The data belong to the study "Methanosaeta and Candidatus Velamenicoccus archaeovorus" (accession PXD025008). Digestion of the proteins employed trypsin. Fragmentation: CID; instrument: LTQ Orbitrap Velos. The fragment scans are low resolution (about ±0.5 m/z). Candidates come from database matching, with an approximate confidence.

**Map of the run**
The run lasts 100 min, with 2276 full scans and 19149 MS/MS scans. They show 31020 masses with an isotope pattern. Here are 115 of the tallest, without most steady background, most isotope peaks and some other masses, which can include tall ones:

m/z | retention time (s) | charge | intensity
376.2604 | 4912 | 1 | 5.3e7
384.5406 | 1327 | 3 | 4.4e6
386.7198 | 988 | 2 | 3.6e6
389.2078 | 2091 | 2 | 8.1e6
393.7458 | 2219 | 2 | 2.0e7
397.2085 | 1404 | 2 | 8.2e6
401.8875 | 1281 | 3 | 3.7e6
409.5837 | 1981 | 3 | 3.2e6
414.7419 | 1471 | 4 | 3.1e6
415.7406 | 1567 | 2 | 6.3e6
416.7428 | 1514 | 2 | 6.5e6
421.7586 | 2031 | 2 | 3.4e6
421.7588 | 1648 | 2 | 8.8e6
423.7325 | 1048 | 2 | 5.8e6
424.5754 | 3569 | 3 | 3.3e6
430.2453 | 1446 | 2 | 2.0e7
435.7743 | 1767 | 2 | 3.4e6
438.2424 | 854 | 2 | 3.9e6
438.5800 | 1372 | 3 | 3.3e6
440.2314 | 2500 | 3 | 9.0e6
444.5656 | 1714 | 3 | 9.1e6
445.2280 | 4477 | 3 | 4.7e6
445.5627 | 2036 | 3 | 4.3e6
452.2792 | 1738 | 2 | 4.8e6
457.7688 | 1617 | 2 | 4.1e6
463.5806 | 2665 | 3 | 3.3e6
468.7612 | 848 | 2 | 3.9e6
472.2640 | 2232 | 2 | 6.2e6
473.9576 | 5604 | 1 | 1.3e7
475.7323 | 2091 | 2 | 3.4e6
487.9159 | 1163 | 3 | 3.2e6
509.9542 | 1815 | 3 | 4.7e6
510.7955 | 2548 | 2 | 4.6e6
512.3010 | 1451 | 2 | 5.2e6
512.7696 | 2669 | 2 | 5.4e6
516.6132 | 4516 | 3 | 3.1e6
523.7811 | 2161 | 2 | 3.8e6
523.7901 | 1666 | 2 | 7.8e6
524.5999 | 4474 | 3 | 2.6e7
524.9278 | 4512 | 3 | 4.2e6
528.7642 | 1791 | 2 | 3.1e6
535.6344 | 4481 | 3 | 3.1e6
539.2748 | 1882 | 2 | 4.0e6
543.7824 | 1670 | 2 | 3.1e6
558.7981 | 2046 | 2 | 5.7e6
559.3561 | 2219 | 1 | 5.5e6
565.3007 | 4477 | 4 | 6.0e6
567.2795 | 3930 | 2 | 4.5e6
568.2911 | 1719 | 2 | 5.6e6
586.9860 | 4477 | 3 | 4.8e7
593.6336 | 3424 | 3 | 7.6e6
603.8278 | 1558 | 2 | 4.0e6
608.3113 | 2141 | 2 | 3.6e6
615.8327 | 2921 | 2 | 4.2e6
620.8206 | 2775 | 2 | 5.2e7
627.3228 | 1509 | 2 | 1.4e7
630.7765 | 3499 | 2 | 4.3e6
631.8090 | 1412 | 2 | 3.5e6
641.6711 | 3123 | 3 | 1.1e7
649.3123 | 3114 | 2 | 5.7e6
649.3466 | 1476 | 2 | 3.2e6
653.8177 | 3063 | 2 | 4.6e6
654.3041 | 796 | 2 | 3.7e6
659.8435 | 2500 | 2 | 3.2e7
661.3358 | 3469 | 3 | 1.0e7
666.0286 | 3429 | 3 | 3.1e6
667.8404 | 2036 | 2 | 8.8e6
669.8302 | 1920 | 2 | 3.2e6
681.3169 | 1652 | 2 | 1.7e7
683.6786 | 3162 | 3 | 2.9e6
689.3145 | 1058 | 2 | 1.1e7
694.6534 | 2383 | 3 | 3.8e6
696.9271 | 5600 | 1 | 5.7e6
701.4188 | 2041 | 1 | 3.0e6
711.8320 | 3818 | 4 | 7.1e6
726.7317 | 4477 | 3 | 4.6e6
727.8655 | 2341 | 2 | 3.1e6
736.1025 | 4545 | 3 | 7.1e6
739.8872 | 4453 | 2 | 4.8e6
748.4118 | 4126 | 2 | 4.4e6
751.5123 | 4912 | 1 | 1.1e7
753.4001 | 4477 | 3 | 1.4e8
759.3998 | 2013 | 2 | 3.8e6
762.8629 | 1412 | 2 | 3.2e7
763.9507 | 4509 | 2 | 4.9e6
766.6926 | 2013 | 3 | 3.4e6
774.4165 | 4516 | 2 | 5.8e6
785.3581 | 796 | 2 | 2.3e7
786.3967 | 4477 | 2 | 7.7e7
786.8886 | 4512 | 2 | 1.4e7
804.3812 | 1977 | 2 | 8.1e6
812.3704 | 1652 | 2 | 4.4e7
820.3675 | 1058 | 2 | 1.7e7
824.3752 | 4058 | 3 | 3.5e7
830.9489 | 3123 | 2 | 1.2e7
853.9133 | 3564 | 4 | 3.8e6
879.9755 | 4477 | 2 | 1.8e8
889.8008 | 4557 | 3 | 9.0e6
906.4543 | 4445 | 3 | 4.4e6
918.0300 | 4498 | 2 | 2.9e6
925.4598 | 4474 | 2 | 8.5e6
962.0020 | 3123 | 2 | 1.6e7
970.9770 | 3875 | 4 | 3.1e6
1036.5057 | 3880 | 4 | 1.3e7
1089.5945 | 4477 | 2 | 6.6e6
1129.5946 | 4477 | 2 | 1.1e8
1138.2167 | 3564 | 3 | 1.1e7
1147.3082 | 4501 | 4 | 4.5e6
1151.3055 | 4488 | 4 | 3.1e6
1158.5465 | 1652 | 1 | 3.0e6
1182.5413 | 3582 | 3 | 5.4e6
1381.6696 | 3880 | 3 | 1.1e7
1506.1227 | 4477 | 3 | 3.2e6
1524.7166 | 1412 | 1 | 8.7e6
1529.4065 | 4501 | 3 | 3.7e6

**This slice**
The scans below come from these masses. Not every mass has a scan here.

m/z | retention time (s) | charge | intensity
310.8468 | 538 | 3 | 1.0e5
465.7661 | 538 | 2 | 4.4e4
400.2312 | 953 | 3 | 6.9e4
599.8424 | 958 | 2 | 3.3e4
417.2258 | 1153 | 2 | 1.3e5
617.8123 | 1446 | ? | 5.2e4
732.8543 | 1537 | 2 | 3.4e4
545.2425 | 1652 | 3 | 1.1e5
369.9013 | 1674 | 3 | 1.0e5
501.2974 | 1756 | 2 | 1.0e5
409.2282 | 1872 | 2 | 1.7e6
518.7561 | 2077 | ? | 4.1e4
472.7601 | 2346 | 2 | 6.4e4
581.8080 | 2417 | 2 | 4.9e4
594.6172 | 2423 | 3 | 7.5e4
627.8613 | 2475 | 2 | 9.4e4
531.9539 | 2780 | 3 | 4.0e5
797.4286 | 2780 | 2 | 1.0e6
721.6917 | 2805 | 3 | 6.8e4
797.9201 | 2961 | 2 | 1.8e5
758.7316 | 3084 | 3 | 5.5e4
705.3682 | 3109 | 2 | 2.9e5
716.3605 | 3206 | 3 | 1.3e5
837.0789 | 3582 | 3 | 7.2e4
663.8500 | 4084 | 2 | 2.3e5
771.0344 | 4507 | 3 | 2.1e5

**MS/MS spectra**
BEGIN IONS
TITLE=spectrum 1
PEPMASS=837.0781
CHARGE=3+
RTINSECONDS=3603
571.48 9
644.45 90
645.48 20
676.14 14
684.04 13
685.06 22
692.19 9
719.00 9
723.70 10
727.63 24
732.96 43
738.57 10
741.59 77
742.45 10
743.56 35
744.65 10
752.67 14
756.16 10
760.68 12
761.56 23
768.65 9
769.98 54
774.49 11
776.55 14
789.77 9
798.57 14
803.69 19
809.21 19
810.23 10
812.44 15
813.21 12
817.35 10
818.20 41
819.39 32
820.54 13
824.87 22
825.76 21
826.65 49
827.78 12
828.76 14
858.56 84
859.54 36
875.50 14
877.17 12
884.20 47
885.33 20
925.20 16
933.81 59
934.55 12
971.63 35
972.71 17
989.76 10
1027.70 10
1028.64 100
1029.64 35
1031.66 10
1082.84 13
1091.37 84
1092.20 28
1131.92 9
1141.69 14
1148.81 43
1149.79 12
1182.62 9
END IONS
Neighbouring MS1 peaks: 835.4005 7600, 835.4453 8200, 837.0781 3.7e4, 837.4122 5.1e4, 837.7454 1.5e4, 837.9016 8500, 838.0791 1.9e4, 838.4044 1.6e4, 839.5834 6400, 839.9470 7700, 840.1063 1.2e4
Matches: {"VNDPANEHTFNELGIDVPIDATK": "99%"}
Matched peaks: 571.48 -> y11²⁺, 644.45 -> y6, 645.48 -> y6 iso1, 685.06 -> b12²⁺, 741.59 -> b13²⁺, 743.56 -> y7, 744.65 -> y7 iso1, 769.98 -> b14²⁺, 826.65 -> b15²⁺, 858.56 -> y8, 859.54 -> y8 iso1, 884.20 -> b16²⁺, 933.81 -> b17²⁺, 971.63 -> y9, 972.71 -> y9 iso1, 1028.64 -> y10, 1029.64 -> y10 iso1, 1091.37 -> y20²⁺, 1141.69 -> y11, 1148.81 -> y21²⁺

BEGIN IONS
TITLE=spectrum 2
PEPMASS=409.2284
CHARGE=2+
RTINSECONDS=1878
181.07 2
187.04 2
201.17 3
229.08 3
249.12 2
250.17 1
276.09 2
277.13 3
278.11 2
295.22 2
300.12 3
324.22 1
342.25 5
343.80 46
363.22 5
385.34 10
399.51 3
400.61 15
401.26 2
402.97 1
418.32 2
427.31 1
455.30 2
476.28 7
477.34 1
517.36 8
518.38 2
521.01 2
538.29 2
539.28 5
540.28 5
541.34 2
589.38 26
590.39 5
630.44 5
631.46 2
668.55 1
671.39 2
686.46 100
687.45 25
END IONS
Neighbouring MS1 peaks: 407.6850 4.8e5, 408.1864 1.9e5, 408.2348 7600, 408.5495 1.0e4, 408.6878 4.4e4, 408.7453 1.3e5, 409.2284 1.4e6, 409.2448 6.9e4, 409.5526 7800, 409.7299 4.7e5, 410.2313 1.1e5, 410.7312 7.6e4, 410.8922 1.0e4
Matches: {"MPLLSEK": "99%"}
Matched peaks: 201.17 -> a2, 229.08 -> b2, 295.22 -> y5²⁺, 342.25 -> b3, 343.80 -> y6²⁺, 363.22 -> y3, 455.30 -> b4, 476.28 -> y4, 477.34 -> y4 iso1, 589.38 -> y5, 590.39 -> y5 iso1, 671.39 -> b6, 686.46 -> y6, 687.45 -> y6 iso1

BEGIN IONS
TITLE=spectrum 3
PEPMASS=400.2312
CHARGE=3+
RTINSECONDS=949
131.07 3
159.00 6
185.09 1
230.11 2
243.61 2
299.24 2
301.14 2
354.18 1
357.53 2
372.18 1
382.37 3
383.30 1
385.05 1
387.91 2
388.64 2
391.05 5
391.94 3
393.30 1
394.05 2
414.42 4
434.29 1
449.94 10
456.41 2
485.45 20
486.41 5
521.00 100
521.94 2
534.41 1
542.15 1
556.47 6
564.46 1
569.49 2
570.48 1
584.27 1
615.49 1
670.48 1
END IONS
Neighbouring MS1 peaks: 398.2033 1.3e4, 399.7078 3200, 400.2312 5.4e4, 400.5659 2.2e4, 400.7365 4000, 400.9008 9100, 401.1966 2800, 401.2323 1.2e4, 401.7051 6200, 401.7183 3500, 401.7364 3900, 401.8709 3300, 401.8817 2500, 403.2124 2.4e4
Matches: {"SAAAAIVEPGKGK": "99%"}
Matched peaks: 131.07 -> a2, 159.00 -> b2, 230.11 -> b3, 414.42 -> y8²⁺, 449.94 -> y9²⁺, 485.45 -> y10²⁺, 521.00 -> y11²⁺, 556.47 -> y12²⁺

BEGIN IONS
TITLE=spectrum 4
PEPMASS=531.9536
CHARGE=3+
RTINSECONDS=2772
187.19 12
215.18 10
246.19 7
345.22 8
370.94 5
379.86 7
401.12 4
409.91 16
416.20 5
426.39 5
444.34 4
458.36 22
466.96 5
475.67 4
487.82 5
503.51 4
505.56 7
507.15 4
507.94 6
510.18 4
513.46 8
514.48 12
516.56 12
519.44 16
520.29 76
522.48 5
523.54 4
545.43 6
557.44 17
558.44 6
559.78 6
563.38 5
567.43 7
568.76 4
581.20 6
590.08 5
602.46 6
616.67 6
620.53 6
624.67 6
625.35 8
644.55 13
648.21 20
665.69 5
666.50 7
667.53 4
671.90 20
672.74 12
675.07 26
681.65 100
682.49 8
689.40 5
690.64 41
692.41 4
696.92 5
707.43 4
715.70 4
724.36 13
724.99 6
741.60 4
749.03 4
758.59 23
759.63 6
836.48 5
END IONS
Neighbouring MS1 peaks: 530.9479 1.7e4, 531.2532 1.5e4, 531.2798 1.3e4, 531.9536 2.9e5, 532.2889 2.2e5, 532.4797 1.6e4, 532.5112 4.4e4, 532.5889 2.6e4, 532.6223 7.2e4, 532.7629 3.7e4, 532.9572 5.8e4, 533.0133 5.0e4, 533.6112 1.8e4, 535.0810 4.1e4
Matches: {"TINSFGSENSVLVVK": "99%"}
Matched peaks: 187.19 -> a2, 215.18 -> b2, 246.19 -> y2, 379.86 -> y7²⁺, 409.91 -> b8-H2O²⁺, 416.20 -> b4, 444.34 -> y8²⁺, 458.36 -> y4, 487.82 -> y9²⁺, 516.56 -> y10²⁺, 519.44 -> b10²⁺, 557.44 -> y5, 558.44 -> y5 iso1, 563.38 -> b5, 568.76 -> b11²⁺, 625.35 -> b12²⁺, 644.55 -> y6, 675.07 -> b13²⁺, 681.65 -> y13-H2O²⁺, 689.40 -> b7-H2O, 690.64 -> y13²⁺, 707.43 -> b7, 724.36 -> b14²⁺, 758.59 -> y7, 759.63 -> y7 iso1, 836.48 -> b8

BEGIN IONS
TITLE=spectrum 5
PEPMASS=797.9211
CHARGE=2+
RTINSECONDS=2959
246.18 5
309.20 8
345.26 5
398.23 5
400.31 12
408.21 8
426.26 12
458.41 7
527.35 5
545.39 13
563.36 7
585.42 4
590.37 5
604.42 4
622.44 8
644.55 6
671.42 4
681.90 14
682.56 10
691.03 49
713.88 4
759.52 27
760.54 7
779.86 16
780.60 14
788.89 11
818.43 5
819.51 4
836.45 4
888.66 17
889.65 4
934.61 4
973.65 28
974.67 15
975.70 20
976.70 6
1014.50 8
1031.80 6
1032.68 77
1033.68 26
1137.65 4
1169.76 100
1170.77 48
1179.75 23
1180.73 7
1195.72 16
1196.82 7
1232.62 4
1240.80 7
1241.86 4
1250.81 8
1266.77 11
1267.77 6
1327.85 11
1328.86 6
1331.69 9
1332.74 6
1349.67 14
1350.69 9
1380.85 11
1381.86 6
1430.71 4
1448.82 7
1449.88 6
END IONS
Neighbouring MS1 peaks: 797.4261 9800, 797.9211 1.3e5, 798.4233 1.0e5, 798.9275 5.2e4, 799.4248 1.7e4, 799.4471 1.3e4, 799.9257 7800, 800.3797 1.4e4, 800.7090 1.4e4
Relative to scan 4, the neutral mass is about 0.99 Da heavier. The peaks in common include that scan's b5, b8, y2, y4, y6 and y13²⁺.
Matches: {"TINSFGSEN[+0.9840]SVLVVK": "98%"}
Matched peaks: 246.18 -> y2, 345.26 -> y3, 398.23 -> b4-H2O, 458.41 -> y4, 545.39 -> b5-H2O, 563.36 -> b5, 590.37 -> y11²⁺, 644.55 -> y6, 691.03 -> y13²⁺, 759.52 -> y7, 760.54 -> y7 iso1, 788.89 -> precursor-H2O²⁺, 818.43 -> b8-H2O, 836.45 -> b8, 888.66 -> y8, 889.65 -> y8 iso1, 934.61 -> b9-NH3, 975.70 -> y9, 976.70 -> y9 iso1, 1032.68 -> y10, 1033.68 -> y10 iso1, 1137.65 -> b11, 1179.75 -> y11, 1180.73 -> y11 iso1, 1232.62 -> b12-H2O, 1250.81 -> b12, 1266.77 -> y12, 1267.77 -> y12 iso1, 1331.69 -> b13-H2O, 1349.67 -> b13, 1350.69 -> b13 iso1, 1380.85 -> y13, 1381.86 -> y13 iso1, 1448.82 -> b14, 1449.88 -> b14 iso1

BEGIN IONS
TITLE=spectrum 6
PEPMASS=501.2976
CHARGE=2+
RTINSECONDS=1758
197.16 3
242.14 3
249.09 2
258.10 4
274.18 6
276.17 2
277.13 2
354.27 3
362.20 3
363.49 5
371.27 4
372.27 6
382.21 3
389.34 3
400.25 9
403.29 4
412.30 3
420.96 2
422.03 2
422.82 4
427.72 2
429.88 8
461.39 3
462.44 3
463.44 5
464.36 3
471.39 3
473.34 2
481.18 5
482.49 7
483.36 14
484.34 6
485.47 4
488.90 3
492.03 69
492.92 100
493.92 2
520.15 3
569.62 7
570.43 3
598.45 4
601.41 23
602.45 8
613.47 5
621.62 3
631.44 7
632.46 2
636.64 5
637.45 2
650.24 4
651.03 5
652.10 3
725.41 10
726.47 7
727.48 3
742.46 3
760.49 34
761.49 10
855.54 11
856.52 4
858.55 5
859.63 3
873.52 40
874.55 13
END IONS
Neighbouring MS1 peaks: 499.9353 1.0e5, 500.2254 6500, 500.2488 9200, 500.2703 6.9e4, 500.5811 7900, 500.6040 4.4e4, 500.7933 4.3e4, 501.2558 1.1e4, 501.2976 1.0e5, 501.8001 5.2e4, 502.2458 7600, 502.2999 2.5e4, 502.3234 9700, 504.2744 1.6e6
Matches: {"KIEELLEK": "95%"}
Matched peaks: 276.17 -> y2, 354.27 -> b3-NH3, 389.34 -> y3, 483.36 -> b4-NH3, 492.03 -> precursor-H2O²⁺, 631.44 -> y5, 632.46 -> y5 iso1, 742.46 -> y6-H2O, 760.49 -> y6, 761.49 -> y6 iso1, 855.54 -> b7, 873.52 -> y7, 874.55 -> y7 iso1

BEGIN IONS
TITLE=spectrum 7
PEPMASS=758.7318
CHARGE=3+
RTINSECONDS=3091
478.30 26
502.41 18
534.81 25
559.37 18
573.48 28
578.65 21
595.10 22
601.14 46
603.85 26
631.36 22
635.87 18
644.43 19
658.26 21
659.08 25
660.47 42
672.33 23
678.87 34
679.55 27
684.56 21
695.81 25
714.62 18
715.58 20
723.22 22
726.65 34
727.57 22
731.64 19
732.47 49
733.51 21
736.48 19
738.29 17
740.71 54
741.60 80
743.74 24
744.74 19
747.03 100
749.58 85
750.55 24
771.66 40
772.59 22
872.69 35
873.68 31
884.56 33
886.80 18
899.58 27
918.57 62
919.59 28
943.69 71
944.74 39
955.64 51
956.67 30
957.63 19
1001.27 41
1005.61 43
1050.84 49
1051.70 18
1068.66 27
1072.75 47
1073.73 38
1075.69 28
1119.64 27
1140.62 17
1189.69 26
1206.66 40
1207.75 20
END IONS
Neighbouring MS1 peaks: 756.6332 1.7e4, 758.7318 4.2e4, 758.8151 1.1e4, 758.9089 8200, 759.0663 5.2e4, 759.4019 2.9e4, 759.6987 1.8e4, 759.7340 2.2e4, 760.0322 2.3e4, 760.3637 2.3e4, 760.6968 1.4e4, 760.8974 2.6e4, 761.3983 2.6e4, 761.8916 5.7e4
Matches: {"VTKEDVVLAISNSGETEEVVR": "99%"}
Matched peaks: 502.41 -> y4, 534.81 -> b10²⁺, 573.48 -> b5, 578.65 -> b11²⁺, 603.85 -> y11²⁺, 631.36 -> y5, 644.43 -> a6, 660.47 -> y12²⁺, 678.87 -> b13²⁺, 732.47 -> y6, 733.51 -> y6 iso1, 771.66 -> b7 or b15²⁺, 884.56 -> b8, 918.57 -> y8, 919.59 -> y8 iso1, 955.64 -> b9, 956.67 -> b9 iso1, 1001.27 -> b19²⁺, 1005.61 -> y9, 1050.84 -> b20²⁺, 1068.66 -> b10, 1119.64 -> y10, 1206.66 -> y11, 1207.75 -> y11 iso1

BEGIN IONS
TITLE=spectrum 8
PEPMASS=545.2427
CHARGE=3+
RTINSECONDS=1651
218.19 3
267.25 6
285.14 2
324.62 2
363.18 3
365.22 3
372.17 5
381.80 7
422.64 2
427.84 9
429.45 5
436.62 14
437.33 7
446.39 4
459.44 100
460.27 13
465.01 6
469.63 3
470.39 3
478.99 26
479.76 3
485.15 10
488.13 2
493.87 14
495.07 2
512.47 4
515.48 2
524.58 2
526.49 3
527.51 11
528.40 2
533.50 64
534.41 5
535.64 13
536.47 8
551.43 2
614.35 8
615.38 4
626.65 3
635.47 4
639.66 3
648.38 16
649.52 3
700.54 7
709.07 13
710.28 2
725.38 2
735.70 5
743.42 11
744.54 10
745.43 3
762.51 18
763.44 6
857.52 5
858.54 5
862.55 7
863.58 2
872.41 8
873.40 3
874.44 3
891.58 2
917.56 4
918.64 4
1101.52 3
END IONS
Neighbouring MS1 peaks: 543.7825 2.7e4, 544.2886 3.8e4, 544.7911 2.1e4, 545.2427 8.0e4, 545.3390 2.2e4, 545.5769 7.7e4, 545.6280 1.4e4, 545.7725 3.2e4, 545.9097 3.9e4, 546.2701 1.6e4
Matches: {"FHAEEEENDPAFAK": "99%"}
Matched peaks: 218.19 -> y2, 285.14 -> b2, 365.22 -> y3, 381.80 -> y7²⁺, 427.84 -> b7-H2O²⁺, 436.62 -> b7²⁺, 446.39 -> y8²⁺, 493.87 -> b8²⁺, 533.50 -> y5, 534.41 -> y5 iso1, 551.43 -> b9²⁺, 614.35 -> b5, 615.38 -> b5 iso1, 635.47 -> b11²⁺, 648.38 -> y6, 649.52 -> y6 iso1, 709.07 -> b12²⁺, 725.38 -> b6-H2O, 743.42 -> b6, 762.51 -> y7, 763.44 -> y7 iso1, 872.41 -> b7, 873.40 -> b7 iso1, 891.58 -> y8, 1101.52 -> b9

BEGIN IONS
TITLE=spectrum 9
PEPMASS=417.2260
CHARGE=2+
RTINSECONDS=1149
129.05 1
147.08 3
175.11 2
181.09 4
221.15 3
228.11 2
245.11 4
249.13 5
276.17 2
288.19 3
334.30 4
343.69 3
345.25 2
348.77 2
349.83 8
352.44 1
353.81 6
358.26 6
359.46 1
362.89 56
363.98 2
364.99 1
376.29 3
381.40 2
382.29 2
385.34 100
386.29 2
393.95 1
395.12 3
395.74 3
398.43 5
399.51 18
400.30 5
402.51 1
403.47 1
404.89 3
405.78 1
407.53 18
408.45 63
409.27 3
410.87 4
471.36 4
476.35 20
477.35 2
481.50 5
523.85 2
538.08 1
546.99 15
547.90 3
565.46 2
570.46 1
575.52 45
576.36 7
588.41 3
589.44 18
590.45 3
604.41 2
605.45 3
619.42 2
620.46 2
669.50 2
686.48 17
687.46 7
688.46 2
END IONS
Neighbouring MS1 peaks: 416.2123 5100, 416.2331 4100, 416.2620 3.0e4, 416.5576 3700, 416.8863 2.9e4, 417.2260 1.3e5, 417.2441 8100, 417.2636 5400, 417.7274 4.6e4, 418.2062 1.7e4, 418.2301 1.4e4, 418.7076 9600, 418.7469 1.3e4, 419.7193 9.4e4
Against scan 2, this peptide measures about 16.00 Da heavier. Shared peaks include scan 2's y4, y5 and y6. Shifted by that mass: scan 2's b2 to 245.11, b3 to 358.26, b4 to 471.36.
Matches: {"M[+15.9949]PLLSEK": "99%"}
Matched peaks: 147.08 -> y1, 245.11 -> b2, 345.25 -> y3-H2O, 358.26 -> b3, 359.46 -> b3 iso1, 408.45 -> precursor-H2O²⁺, 471.36 -> b4, 476.35 -> y4, 477.35 -> y4 iso1, 589.44 -> y5, 590.45 -> y5 iso1, 686.48 -> y6

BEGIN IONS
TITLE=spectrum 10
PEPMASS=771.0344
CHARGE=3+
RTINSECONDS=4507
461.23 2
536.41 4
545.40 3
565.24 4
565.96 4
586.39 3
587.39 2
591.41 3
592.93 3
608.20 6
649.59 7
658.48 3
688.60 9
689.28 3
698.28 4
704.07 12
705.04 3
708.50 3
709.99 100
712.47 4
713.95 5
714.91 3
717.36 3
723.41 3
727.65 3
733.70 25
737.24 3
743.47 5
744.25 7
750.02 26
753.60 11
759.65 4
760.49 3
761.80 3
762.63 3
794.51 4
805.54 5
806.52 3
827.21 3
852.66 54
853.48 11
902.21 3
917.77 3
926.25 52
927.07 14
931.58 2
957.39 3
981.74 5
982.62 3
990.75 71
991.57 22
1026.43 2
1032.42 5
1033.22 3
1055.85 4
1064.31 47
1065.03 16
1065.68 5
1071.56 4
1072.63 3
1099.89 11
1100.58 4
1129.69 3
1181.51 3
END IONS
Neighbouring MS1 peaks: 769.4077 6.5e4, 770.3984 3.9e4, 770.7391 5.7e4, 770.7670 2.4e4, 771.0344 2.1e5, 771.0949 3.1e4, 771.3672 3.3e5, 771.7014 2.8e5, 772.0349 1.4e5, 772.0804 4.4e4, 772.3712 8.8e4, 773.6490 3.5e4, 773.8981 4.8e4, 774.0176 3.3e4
Matches: {"LAM[+15.9949]EFYNELLNYAHYFTR": "99%"}
Matched peaks: 461.23 -> b4, 586.39 -> y4, 592.93 -> y9²⁺, 608.20 -> b5, 709.99 -> y16³⁺, 713.95 -> y11²⁺, 723.41 -> y5, 733.70 -> y17³⁺, 794.51 -> y6, 852.66 -> y13²⁺, 926.25 -> y14²⁺, 957.39 -> y7, 990.75 -> y15²⁺, 1064.31 -> y16²⁺, 1071.56 -> y8, 1072.63 -> y8 iso1, 1099.89 -> y17²⁺

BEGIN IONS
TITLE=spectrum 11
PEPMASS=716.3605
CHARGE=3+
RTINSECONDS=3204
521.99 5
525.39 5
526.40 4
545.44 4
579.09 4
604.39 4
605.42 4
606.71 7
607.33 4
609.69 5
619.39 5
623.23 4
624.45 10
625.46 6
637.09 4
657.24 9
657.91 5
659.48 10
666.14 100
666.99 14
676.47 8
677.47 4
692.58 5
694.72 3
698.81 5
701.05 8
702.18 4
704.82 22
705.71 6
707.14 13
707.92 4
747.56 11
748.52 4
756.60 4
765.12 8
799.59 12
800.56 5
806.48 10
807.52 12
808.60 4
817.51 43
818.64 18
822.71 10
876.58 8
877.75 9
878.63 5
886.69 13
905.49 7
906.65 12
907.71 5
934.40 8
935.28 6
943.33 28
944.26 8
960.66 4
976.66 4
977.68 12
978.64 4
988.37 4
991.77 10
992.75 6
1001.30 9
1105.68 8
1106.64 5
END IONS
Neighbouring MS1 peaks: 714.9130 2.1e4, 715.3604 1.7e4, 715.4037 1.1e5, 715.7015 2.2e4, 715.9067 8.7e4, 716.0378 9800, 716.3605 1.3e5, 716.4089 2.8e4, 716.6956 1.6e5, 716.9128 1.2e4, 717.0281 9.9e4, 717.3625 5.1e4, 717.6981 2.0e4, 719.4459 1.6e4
Matches: {"FDLKDPTPQNDEAMTIAIK": "99%"}
Matched peaks: 521.99 -> b9²⁺, 545.44 -> y5, 619.39 -> b5, 659.48 -> y6-NH3, 666.14 -> y12²⁺, 676.47 -> y6, 677.47 -> y6 iso1, 701.05 -> b12²⁺, 747.56 -> y7, 748.52 -> y7 iso1, 765.12 -> y14²⁺, 817.51 -> b7, 818.64 -> b7 iso1, 822.71 -> y15²⁺, 876.58 -> y8, 877.75 -> y16-H2O²⁺, 886.69 -> y16²⁺, 943.33 -> y17²⁺, 991.77 -> y9 or y18-H2O²⁺, 1001.30 -> b18²⁺, 1105.68 -> y10, 1106.64 -> y10 iso1

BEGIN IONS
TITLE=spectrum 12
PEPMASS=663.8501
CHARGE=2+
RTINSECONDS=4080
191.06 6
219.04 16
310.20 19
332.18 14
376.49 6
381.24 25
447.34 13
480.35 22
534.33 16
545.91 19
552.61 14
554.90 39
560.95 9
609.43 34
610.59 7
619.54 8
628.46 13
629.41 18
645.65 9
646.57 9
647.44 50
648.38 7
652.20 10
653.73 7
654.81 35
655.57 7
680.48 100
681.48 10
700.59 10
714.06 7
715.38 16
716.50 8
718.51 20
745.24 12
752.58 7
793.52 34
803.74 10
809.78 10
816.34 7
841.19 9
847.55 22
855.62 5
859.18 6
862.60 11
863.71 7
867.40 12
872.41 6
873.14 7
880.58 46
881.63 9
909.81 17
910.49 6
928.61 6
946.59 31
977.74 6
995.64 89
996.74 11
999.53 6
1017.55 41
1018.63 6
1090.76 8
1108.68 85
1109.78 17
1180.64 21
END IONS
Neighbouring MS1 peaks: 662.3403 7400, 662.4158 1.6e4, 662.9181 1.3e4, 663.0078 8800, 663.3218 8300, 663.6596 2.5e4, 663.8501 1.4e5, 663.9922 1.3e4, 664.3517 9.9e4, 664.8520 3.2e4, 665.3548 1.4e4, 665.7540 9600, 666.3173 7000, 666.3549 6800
Matches: not identified

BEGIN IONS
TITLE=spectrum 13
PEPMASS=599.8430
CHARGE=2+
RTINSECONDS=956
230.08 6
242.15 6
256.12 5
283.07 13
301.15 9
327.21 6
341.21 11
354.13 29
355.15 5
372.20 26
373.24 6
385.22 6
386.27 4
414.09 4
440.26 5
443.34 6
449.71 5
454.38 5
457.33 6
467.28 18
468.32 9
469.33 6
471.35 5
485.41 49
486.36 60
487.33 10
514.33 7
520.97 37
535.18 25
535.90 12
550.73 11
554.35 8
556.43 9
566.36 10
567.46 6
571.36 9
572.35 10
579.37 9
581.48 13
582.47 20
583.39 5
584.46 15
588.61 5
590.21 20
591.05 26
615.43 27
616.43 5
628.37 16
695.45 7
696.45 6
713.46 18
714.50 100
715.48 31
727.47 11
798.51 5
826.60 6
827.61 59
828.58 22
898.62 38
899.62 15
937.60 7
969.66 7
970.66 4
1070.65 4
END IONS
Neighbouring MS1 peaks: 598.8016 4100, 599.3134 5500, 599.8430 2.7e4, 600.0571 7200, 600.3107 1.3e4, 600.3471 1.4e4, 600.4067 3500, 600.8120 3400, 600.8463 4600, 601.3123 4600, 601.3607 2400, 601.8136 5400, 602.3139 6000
Matches: {"SAAAAIVEPGKGK": "99%"}
Matched peaks: 230.08 -> b3, 301.15 -> b4, 372.20 -> b5, 373.24 -> b5 iso1, 457.33 -> a6, 467.28 -> b6-H2O, 485.41 -> b6 or y10²⁺, 486.36 -> y5, 487.33 -> y5 iso1, 520.97 -> y11²⁺, 556.43 -> y12²⁺ or a7, 566.36 -> b7-H2O, 584.46 -> b7, 591.05 -> precursor-H2O²⁺, 615.43 -> y6, 616.43 -> y6 iso1, 695.45 -> b8-H2O, 713.46 -> b8, 714.50 -> y7, 715.48 -> y7 iso1, 827.61 -> y8, 828.58 -> y8 iso1, 898.62 -> y9, 899.62 -> y9 iso1, 969.66 -> y10, 970.66 -> y10 iso1

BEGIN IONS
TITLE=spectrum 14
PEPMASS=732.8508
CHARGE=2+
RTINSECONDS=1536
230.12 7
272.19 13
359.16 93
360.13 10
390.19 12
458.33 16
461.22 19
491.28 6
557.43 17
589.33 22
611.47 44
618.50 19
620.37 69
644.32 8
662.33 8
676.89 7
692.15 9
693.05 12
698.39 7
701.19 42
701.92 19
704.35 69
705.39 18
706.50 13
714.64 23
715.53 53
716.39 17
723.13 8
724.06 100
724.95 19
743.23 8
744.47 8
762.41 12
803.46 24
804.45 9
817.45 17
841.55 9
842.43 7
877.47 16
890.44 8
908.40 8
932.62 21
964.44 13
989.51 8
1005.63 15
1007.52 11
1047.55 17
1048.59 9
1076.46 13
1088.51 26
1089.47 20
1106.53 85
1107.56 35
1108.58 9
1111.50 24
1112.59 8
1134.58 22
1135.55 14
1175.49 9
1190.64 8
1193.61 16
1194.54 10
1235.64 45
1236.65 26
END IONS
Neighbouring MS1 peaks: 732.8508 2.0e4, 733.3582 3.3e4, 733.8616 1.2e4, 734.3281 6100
Matches: {"TQTSN[+0.9840]EVM[+15.9949]VVSPR": "99%"}
Matched peaks: 230.12 -> b2, 272.19 -> y2, 359.16 -> y3, 360.13 -> y3 iso1, 390.19 -> a4, 458.33 -> y4, 557.43 -> y5, 618.50 -> y11²⁺, 644.32 -> b6-H2O, 662.33 -> b6, 704.35 -> y6, 705.39 -> y6 iso1, 724.06 -> precursor-H2O²⁺, 803.46 -> y7, 804.45 -> y7 iso1, 890.44 -> b8-H2O, 908.40 -> b8, 932.62 -> y8, 989.51 -> b9-H2O, 1007.52 -> b9, 1047.55 -> y9, 1048.59 -> y9 iso1, 1088.51 -> b10-H2O, 1106.53 -> b10, 1107.56 -> b10 iso1, 1134.58 -> y10, 1135.55 -> y10 iso1, 1175.49 -> b11-H2O, 1193.61 -> b11, 1194.54 -> b11 iso1, 1235.64 -> y11, 1236.65 -> y11 iso1

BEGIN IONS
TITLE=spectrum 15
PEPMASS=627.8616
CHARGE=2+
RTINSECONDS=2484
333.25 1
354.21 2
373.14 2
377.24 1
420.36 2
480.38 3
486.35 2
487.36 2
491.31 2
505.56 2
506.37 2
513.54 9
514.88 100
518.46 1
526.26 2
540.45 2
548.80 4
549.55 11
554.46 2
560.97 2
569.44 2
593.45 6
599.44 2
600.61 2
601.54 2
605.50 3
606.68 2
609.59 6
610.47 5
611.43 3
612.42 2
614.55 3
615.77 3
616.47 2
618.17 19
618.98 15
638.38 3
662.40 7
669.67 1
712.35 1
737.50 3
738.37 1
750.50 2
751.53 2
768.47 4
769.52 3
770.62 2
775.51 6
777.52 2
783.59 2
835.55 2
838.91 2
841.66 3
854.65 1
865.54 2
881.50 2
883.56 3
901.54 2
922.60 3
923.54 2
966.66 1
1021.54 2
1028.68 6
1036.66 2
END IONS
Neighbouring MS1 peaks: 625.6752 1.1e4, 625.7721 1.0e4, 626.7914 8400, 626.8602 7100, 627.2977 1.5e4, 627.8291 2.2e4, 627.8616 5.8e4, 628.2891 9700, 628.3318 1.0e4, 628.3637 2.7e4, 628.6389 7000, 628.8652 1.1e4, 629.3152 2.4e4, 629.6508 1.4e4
Matches: {"LLPGVLGNASSAR": "99%"}
Matched peaks: 480.38 -> b5, 491.31 -> y5, 514.88 -> y11²⁺, 593.45 -> b6, 605.50 -> y6, 662.40 -> y7, 775.51 -> y8, 922.60 -> b10, 923.54 -> b10 iso1, 1028.68 -> y11

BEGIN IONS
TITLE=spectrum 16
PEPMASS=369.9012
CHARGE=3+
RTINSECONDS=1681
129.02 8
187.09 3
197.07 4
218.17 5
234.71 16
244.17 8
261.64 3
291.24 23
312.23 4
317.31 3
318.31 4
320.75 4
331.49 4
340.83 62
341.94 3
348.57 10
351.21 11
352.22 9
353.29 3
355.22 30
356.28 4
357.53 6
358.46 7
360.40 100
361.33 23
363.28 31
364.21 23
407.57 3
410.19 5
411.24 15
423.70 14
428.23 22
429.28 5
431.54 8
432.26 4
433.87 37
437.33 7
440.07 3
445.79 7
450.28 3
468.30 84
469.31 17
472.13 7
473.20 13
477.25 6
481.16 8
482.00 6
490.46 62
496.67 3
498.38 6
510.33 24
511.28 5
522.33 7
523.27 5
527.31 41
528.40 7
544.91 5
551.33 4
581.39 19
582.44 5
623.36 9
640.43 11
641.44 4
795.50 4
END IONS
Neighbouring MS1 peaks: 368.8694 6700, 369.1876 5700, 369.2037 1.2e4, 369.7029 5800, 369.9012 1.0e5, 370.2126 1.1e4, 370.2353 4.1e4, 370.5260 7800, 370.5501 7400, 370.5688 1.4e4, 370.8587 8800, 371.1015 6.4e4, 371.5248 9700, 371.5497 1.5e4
Matches: {"KIADVLIHAK": "99%"}
Matched peaks: 218.17 -> y2, 234.71 -> y4²⁺, 291.24 -> y5²⁺, 320.75 -> b6²⁺, 340.83 -> y6²⁺, 355.22 -> y3, 356.28 -> y3 iso1, 411.24 -> b4-NH3, 428.23 -> b4, 429.28 -> b4 iso1, 433.87 -> y8²⁺, 445.79 -> b8²⁺, 450.28 -> y4-H2O, 468.30 -> y4, 469.31 -> y4 iso1, 481.16 -> b9²⁺ or y9-H2O²⁺, 490.46 -> y9²⁺, 510.33 -> b5-NH3, 511.28 -> b5-NH3 iso1, 527.31 -> b5, 528.40 -> b5 iso1, 581.39 -> y5, 582.44 -> y5 iso1, 623.36 -> b6-NH3, 640.43 -> b6, 641.44 -> b6 iso1, 795.50 -> y7

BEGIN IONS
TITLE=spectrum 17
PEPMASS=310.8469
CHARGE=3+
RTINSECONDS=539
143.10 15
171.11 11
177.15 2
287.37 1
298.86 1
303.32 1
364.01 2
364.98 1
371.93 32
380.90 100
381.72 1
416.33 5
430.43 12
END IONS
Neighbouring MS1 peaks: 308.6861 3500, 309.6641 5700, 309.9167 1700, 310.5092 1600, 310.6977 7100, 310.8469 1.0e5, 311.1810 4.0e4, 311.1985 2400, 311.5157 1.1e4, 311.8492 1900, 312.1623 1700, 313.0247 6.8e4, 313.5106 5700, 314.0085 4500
Matches: {"AVEENIKK": "85%"}
Matched peaks: 143.10 -> a2, 171.11 -> b2, 371.93 -> y6-H2O²⁺, 380.90 -> y6²⁺, 430.43 -> y7²⁺

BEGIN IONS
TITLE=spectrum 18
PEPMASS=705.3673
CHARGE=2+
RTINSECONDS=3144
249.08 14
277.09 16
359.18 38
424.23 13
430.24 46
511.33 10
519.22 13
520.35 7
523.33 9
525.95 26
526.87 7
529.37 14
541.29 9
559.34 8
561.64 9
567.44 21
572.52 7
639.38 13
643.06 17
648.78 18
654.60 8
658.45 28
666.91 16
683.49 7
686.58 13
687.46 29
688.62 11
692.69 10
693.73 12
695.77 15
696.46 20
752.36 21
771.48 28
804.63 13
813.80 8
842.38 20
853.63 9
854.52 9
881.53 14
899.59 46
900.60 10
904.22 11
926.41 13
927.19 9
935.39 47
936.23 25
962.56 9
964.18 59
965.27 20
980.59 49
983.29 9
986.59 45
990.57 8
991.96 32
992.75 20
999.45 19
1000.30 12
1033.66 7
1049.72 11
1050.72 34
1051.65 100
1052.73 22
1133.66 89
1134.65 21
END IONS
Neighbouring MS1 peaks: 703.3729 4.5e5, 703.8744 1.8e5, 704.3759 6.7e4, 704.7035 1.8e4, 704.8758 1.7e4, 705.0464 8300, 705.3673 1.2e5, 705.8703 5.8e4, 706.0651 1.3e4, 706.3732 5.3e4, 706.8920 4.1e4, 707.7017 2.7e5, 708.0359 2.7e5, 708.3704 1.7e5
Matches: {"LYFSGAIEVAPDK": "99%"}
Matched peaks: 277.09 -> b2, 359.18 -> y3, 424.23 -> b3, 430.24 -> y4, 511.33 -> b4, 529.37 -> y5, 567.44 -> y11²⁺, 639.38 -> b6, 658.45 -> y6, 696.46 -> precursor-H2O²⁺, 752.36 -> b7, 771.48 -> y7, 881.53 -> b8, 899.59 -> y9, 900.60 -> y9 iso1, 962.56 -> b9-H2O, 980.59 -> b9, 986.59 -> y10, 1033.66 -> b10-H2O, 1051.65 -> b10, 1052.73 -> b10 iso1, 1133.66 -> y11, 1134.65 -> y11 iso1

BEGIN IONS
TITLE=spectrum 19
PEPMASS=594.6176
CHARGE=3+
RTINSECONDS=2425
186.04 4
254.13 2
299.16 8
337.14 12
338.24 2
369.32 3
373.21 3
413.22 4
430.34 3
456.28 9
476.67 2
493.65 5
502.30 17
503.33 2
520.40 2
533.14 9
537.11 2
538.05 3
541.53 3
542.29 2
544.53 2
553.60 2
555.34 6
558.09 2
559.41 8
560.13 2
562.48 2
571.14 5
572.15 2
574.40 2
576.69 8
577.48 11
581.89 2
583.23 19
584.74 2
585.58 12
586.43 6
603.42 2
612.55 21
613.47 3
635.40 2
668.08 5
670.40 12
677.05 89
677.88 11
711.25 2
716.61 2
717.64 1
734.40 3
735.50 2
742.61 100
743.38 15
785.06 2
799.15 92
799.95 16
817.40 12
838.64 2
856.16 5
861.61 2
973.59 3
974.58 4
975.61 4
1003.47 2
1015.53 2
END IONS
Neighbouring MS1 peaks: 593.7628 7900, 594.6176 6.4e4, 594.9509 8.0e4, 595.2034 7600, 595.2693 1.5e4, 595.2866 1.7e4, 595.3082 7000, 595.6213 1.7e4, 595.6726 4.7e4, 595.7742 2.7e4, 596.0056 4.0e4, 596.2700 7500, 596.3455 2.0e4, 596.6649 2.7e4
Matches: {"ANLMEAAEGEKFENTK": "99%"}
Matched peaks: 186.04 -> b2, 299.16 -> b3, 413.22 -> b4-NH3, 430.34 -> b4, 533.14 -> y14³⁺, 541.53 -> y9²⁺, 559.41 -> b5, 576.69 -> y10²⁺, 612.55 -> y11²⁺, 677.05 -> y12²⁺, 742.61 -> y13²⁺, 799.15 -> y14²⁺, 856.16 -> y15²⁺

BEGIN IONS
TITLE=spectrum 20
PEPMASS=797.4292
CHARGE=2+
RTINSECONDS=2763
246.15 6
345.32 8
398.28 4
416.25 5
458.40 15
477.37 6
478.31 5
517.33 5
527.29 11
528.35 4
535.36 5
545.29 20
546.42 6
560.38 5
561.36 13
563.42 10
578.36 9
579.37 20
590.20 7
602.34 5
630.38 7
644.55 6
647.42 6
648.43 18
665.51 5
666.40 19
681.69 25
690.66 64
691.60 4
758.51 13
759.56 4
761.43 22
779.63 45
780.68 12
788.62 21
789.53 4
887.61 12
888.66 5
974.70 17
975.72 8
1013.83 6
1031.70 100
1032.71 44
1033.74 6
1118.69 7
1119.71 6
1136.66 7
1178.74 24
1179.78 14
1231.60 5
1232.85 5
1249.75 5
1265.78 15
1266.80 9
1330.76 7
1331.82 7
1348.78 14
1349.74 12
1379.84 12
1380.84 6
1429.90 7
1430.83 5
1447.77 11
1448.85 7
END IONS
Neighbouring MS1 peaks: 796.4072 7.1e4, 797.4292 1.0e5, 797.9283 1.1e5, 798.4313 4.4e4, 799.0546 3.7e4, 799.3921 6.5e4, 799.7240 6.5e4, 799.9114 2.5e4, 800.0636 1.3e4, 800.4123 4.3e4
Same neutral mass as scan 4, at another charge and at about the same time. Recurring here: scan 4's b4, b5, y2, y4, y6, y7 and y13²⁺.
Matches: {"TINSFGSENSVLVVK": "99%"}
Matched peaks: 246.15 -> y2, 345.32 -> y3, 398.28 -> b4-H2O, 416.25 -> b4, 458.40 -> y4, 535.36 -> a5, 545.29 -> b5-H2O, 563.42 -> b5, 602.34 -> b6-H2O, 644.55 -> y6, 681.69 -> y13-H2O²⁺, 690.66 -> y13²⁺, 758.51 -> y7, 759.56 -> y7 iso1, 788.62 -> precursor-H2O²⁺, 887.61 -> y8, 888.66 -> y8 iso1, 974.70 -> y9, 975.72 -> y9 iso1, 1031.70 -> y10, 1032.71 -> y10 iso1, 1118.69 -> b11-H2O, 1136.66 -> b11, 1178.74 -> y11, 1179.78 -> y11 iso1, 1231.60 -> b12-H2O, 1249.75 -> b12, 1265.78 -> y12, 1266.80 -> y12 iso1, 1330.76 -> b13-H2O, 1348.78 -> b13, 1349.74 -> b13 iso1, 1379.84 -> y13, 1380.84 -> y13 iso1, 1429.90 -> b14-H2O, 1447.77 -> b14, 1448.85 -> b14 iso1

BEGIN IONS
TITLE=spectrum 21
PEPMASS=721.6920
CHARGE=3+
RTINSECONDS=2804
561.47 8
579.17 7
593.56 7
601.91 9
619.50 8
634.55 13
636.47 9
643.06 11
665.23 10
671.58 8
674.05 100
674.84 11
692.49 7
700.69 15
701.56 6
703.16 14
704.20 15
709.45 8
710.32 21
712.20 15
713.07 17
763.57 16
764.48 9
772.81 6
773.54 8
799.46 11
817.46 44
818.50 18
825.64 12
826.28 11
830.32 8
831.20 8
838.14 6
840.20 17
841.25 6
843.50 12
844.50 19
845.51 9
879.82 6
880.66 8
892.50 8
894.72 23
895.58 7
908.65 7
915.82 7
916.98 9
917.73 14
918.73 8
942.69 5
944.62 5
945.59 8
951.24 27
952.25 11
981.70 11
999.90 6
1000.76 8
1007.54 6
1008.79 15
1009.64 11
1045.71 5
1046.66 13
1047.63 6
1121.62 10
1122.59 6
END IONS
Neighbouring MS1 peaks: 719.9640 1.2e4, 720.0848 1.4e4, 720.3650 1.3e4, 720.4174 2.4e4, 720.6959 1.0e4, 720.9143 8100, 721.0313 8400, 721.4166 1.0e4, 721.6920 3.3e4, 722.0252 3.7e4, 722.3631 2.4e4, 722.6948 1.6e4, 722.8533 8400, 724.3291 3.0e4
Compared with scan 11, the neutral mass is about 15.99 Da heavier. Recurring here: that scan's b5 and b7. Moved by the same mass, divided by the ion's charge: scan 11's y6 to 692.49, y7 to 763.57, y8 to 892.50, y10 to 1121.62, y12²⁺ to 674.05.
Matches: {"FDLKDPTPQNDEAM[+15.9949]TIAIK": "99%"}
Matched peaks: 561.47 -> y10²⁺, 619.50 -> b5, 636.47 -> b11²⁺, 674.05 -> y12²⁺, 692.49 -> y6, 763.57 -> y7, 764.48 -> y7 iso1, 772.81 -> y14²⁺, 799.46 -> b7-H2O, 817.46 -> b7, 818.50 -> b7 iso1, 830.32 -> y15²⁺, 892.50 -> y8, 894.72 -> y16²⁺, 916.98 -> b16²⁺, 951.24 -> y17²⁺, 1007.54 -> y9, 1008.79 -> y18²⁺ or b18²⁺, 1121.62 -> y10, 1122.59 -> y10 iso1

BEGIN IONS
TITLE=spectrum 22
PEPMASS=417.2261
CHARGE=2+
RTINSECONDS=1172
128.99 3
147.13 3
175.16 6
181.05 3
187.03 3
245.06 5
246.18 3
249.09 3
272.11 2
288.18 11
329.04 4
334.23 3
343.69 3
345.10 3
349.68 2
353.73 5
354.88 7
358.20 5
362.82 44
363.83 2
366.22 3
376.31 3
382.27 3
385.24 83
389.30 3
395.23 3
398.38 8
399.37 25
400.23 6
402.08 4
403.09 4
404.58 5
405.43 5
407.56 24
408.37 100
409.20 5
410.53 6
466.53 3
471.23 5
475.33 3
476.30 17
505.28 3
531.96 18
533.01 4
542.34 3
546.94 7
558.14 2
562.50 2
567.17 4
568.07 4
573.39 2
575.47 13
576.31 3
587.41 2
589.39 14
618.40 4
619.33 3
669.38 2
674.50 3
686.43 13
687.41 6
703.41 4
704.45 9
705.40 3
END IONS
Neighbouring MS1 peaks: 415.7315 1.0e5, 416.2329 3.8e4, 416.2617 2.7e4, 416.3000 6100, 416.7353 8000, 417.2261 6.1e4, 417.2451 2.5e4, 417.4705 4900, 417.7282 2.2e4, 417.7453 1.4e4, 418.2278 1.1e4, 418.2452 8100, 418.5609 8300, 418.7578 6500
Same precursor as scan 9 and at about the same time. The peaks in common include that scan's b2, b3, b4, y1, y4, y5 and y6.
Matches: {"M[+15.9949]PLLSEK": "99%"}
Matched peaks: 147.13 -> y1, 245.06 -> b2, 358.20 -> b3, 408.37 -> precursor-H2O²⁺, 471.23 -> b4, 476.30 -> y4, 589.39 -> y5, 686.43 -> y6

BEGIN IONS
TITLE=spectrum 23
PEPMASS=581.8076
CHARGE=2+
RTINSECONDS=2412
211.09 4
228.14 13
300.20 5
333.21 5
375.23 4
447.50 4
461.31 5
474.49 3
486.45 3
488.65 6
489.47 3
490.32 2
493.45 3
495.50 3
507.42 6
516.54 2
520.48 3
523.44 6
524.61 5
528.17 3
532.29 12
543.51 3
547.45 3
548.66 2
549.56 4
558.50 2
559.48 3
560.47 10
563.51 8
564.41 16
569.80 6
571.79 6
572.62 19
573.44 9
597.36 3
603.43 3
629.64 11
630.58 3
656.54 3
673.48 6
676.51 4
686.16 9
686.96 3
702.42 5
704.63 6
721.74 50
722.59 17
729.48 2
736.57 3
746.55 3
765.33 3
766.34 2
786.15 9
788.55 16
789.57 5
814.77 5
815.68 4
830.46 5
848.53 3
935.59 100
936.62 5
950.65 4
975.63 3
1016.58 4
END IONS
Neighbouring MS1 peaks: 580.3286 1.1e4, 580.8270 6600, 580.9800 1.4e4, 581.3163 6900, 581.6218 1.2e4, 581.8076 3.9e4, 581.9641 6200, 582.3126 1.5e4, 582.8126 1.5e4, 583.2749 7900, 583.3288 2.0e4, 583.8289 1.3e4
Matches: {"VQFDIVQGEK": "99%"}
Matched peaks: 211.09 -> b2-NH3, 228.14 -> b2, 333.21 -> y3, 375.23 -> b3, 461.31 -> y4, 532.29 -> y9²⁺, 560.47 -> y5, 572.62 -> precursor-H2O²⁺, 603.43 -> b5, 656.54 -> y6-NH3, 673.48 -> y6, 702.42 -> b6, 788.55 -> y7, 789.57 -> y7 iso1, 830.46 -> b7, 935.59 -> y8, 936.62 -> y8 iso1, 1016.58 -> b9

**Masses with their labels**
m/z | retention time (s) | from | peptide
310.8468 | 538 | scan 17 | AVEENIKK
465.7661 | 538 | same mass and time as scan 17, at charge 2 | AVEENIKK
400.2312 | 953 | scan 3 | SAAAAIVEPGKGK
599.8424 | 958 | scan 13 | SAAAAIVEPGKGK
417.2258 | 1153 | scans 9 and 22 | M[+15.9949]PLLSEK
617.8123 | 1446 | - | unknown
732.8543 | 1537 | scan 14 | TQTSN[+0.9840]EVM[+15.9949]VVSPR
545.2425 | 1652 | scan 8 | FHAEEEENDPAFAK
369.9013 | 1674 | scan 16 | KIADVLIHAK
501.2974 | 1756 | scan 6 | KIEELLEK
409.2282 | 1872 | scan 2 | MPLLSEK
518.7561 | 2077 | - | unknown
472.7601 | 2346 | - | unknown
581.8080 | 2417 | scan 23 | VQFDIVQGEK
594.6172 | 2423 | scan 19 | ANLMEAAEGEKFENTK
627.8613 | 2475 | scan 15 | LLPGVLGNASSAR
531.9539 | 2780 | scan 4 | TINSFGSENSVLVVK
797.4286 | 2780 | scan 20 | TINSFGSENSVLVVK
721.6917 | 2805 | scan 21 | FDLKDPTPQNDEAM[+15.9949]TIAIK
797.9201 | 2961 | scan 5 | TINSFGSEN[+0.9840]SVLVVK
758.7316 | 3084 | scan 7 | VTKEDVVLAISNSGETEEVVR
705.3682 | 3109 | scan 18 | LYFSGAIEVAPDK
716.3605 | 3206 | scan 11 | FDLKDPTPQNDEAMTIAIK
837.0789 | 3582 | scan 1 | VNDPANEHTFNELGIDVPIDATK
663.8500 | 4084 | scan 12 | unknown
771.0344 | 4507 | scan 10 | LAM[+15.9949]EFYNELLNYAHYFTR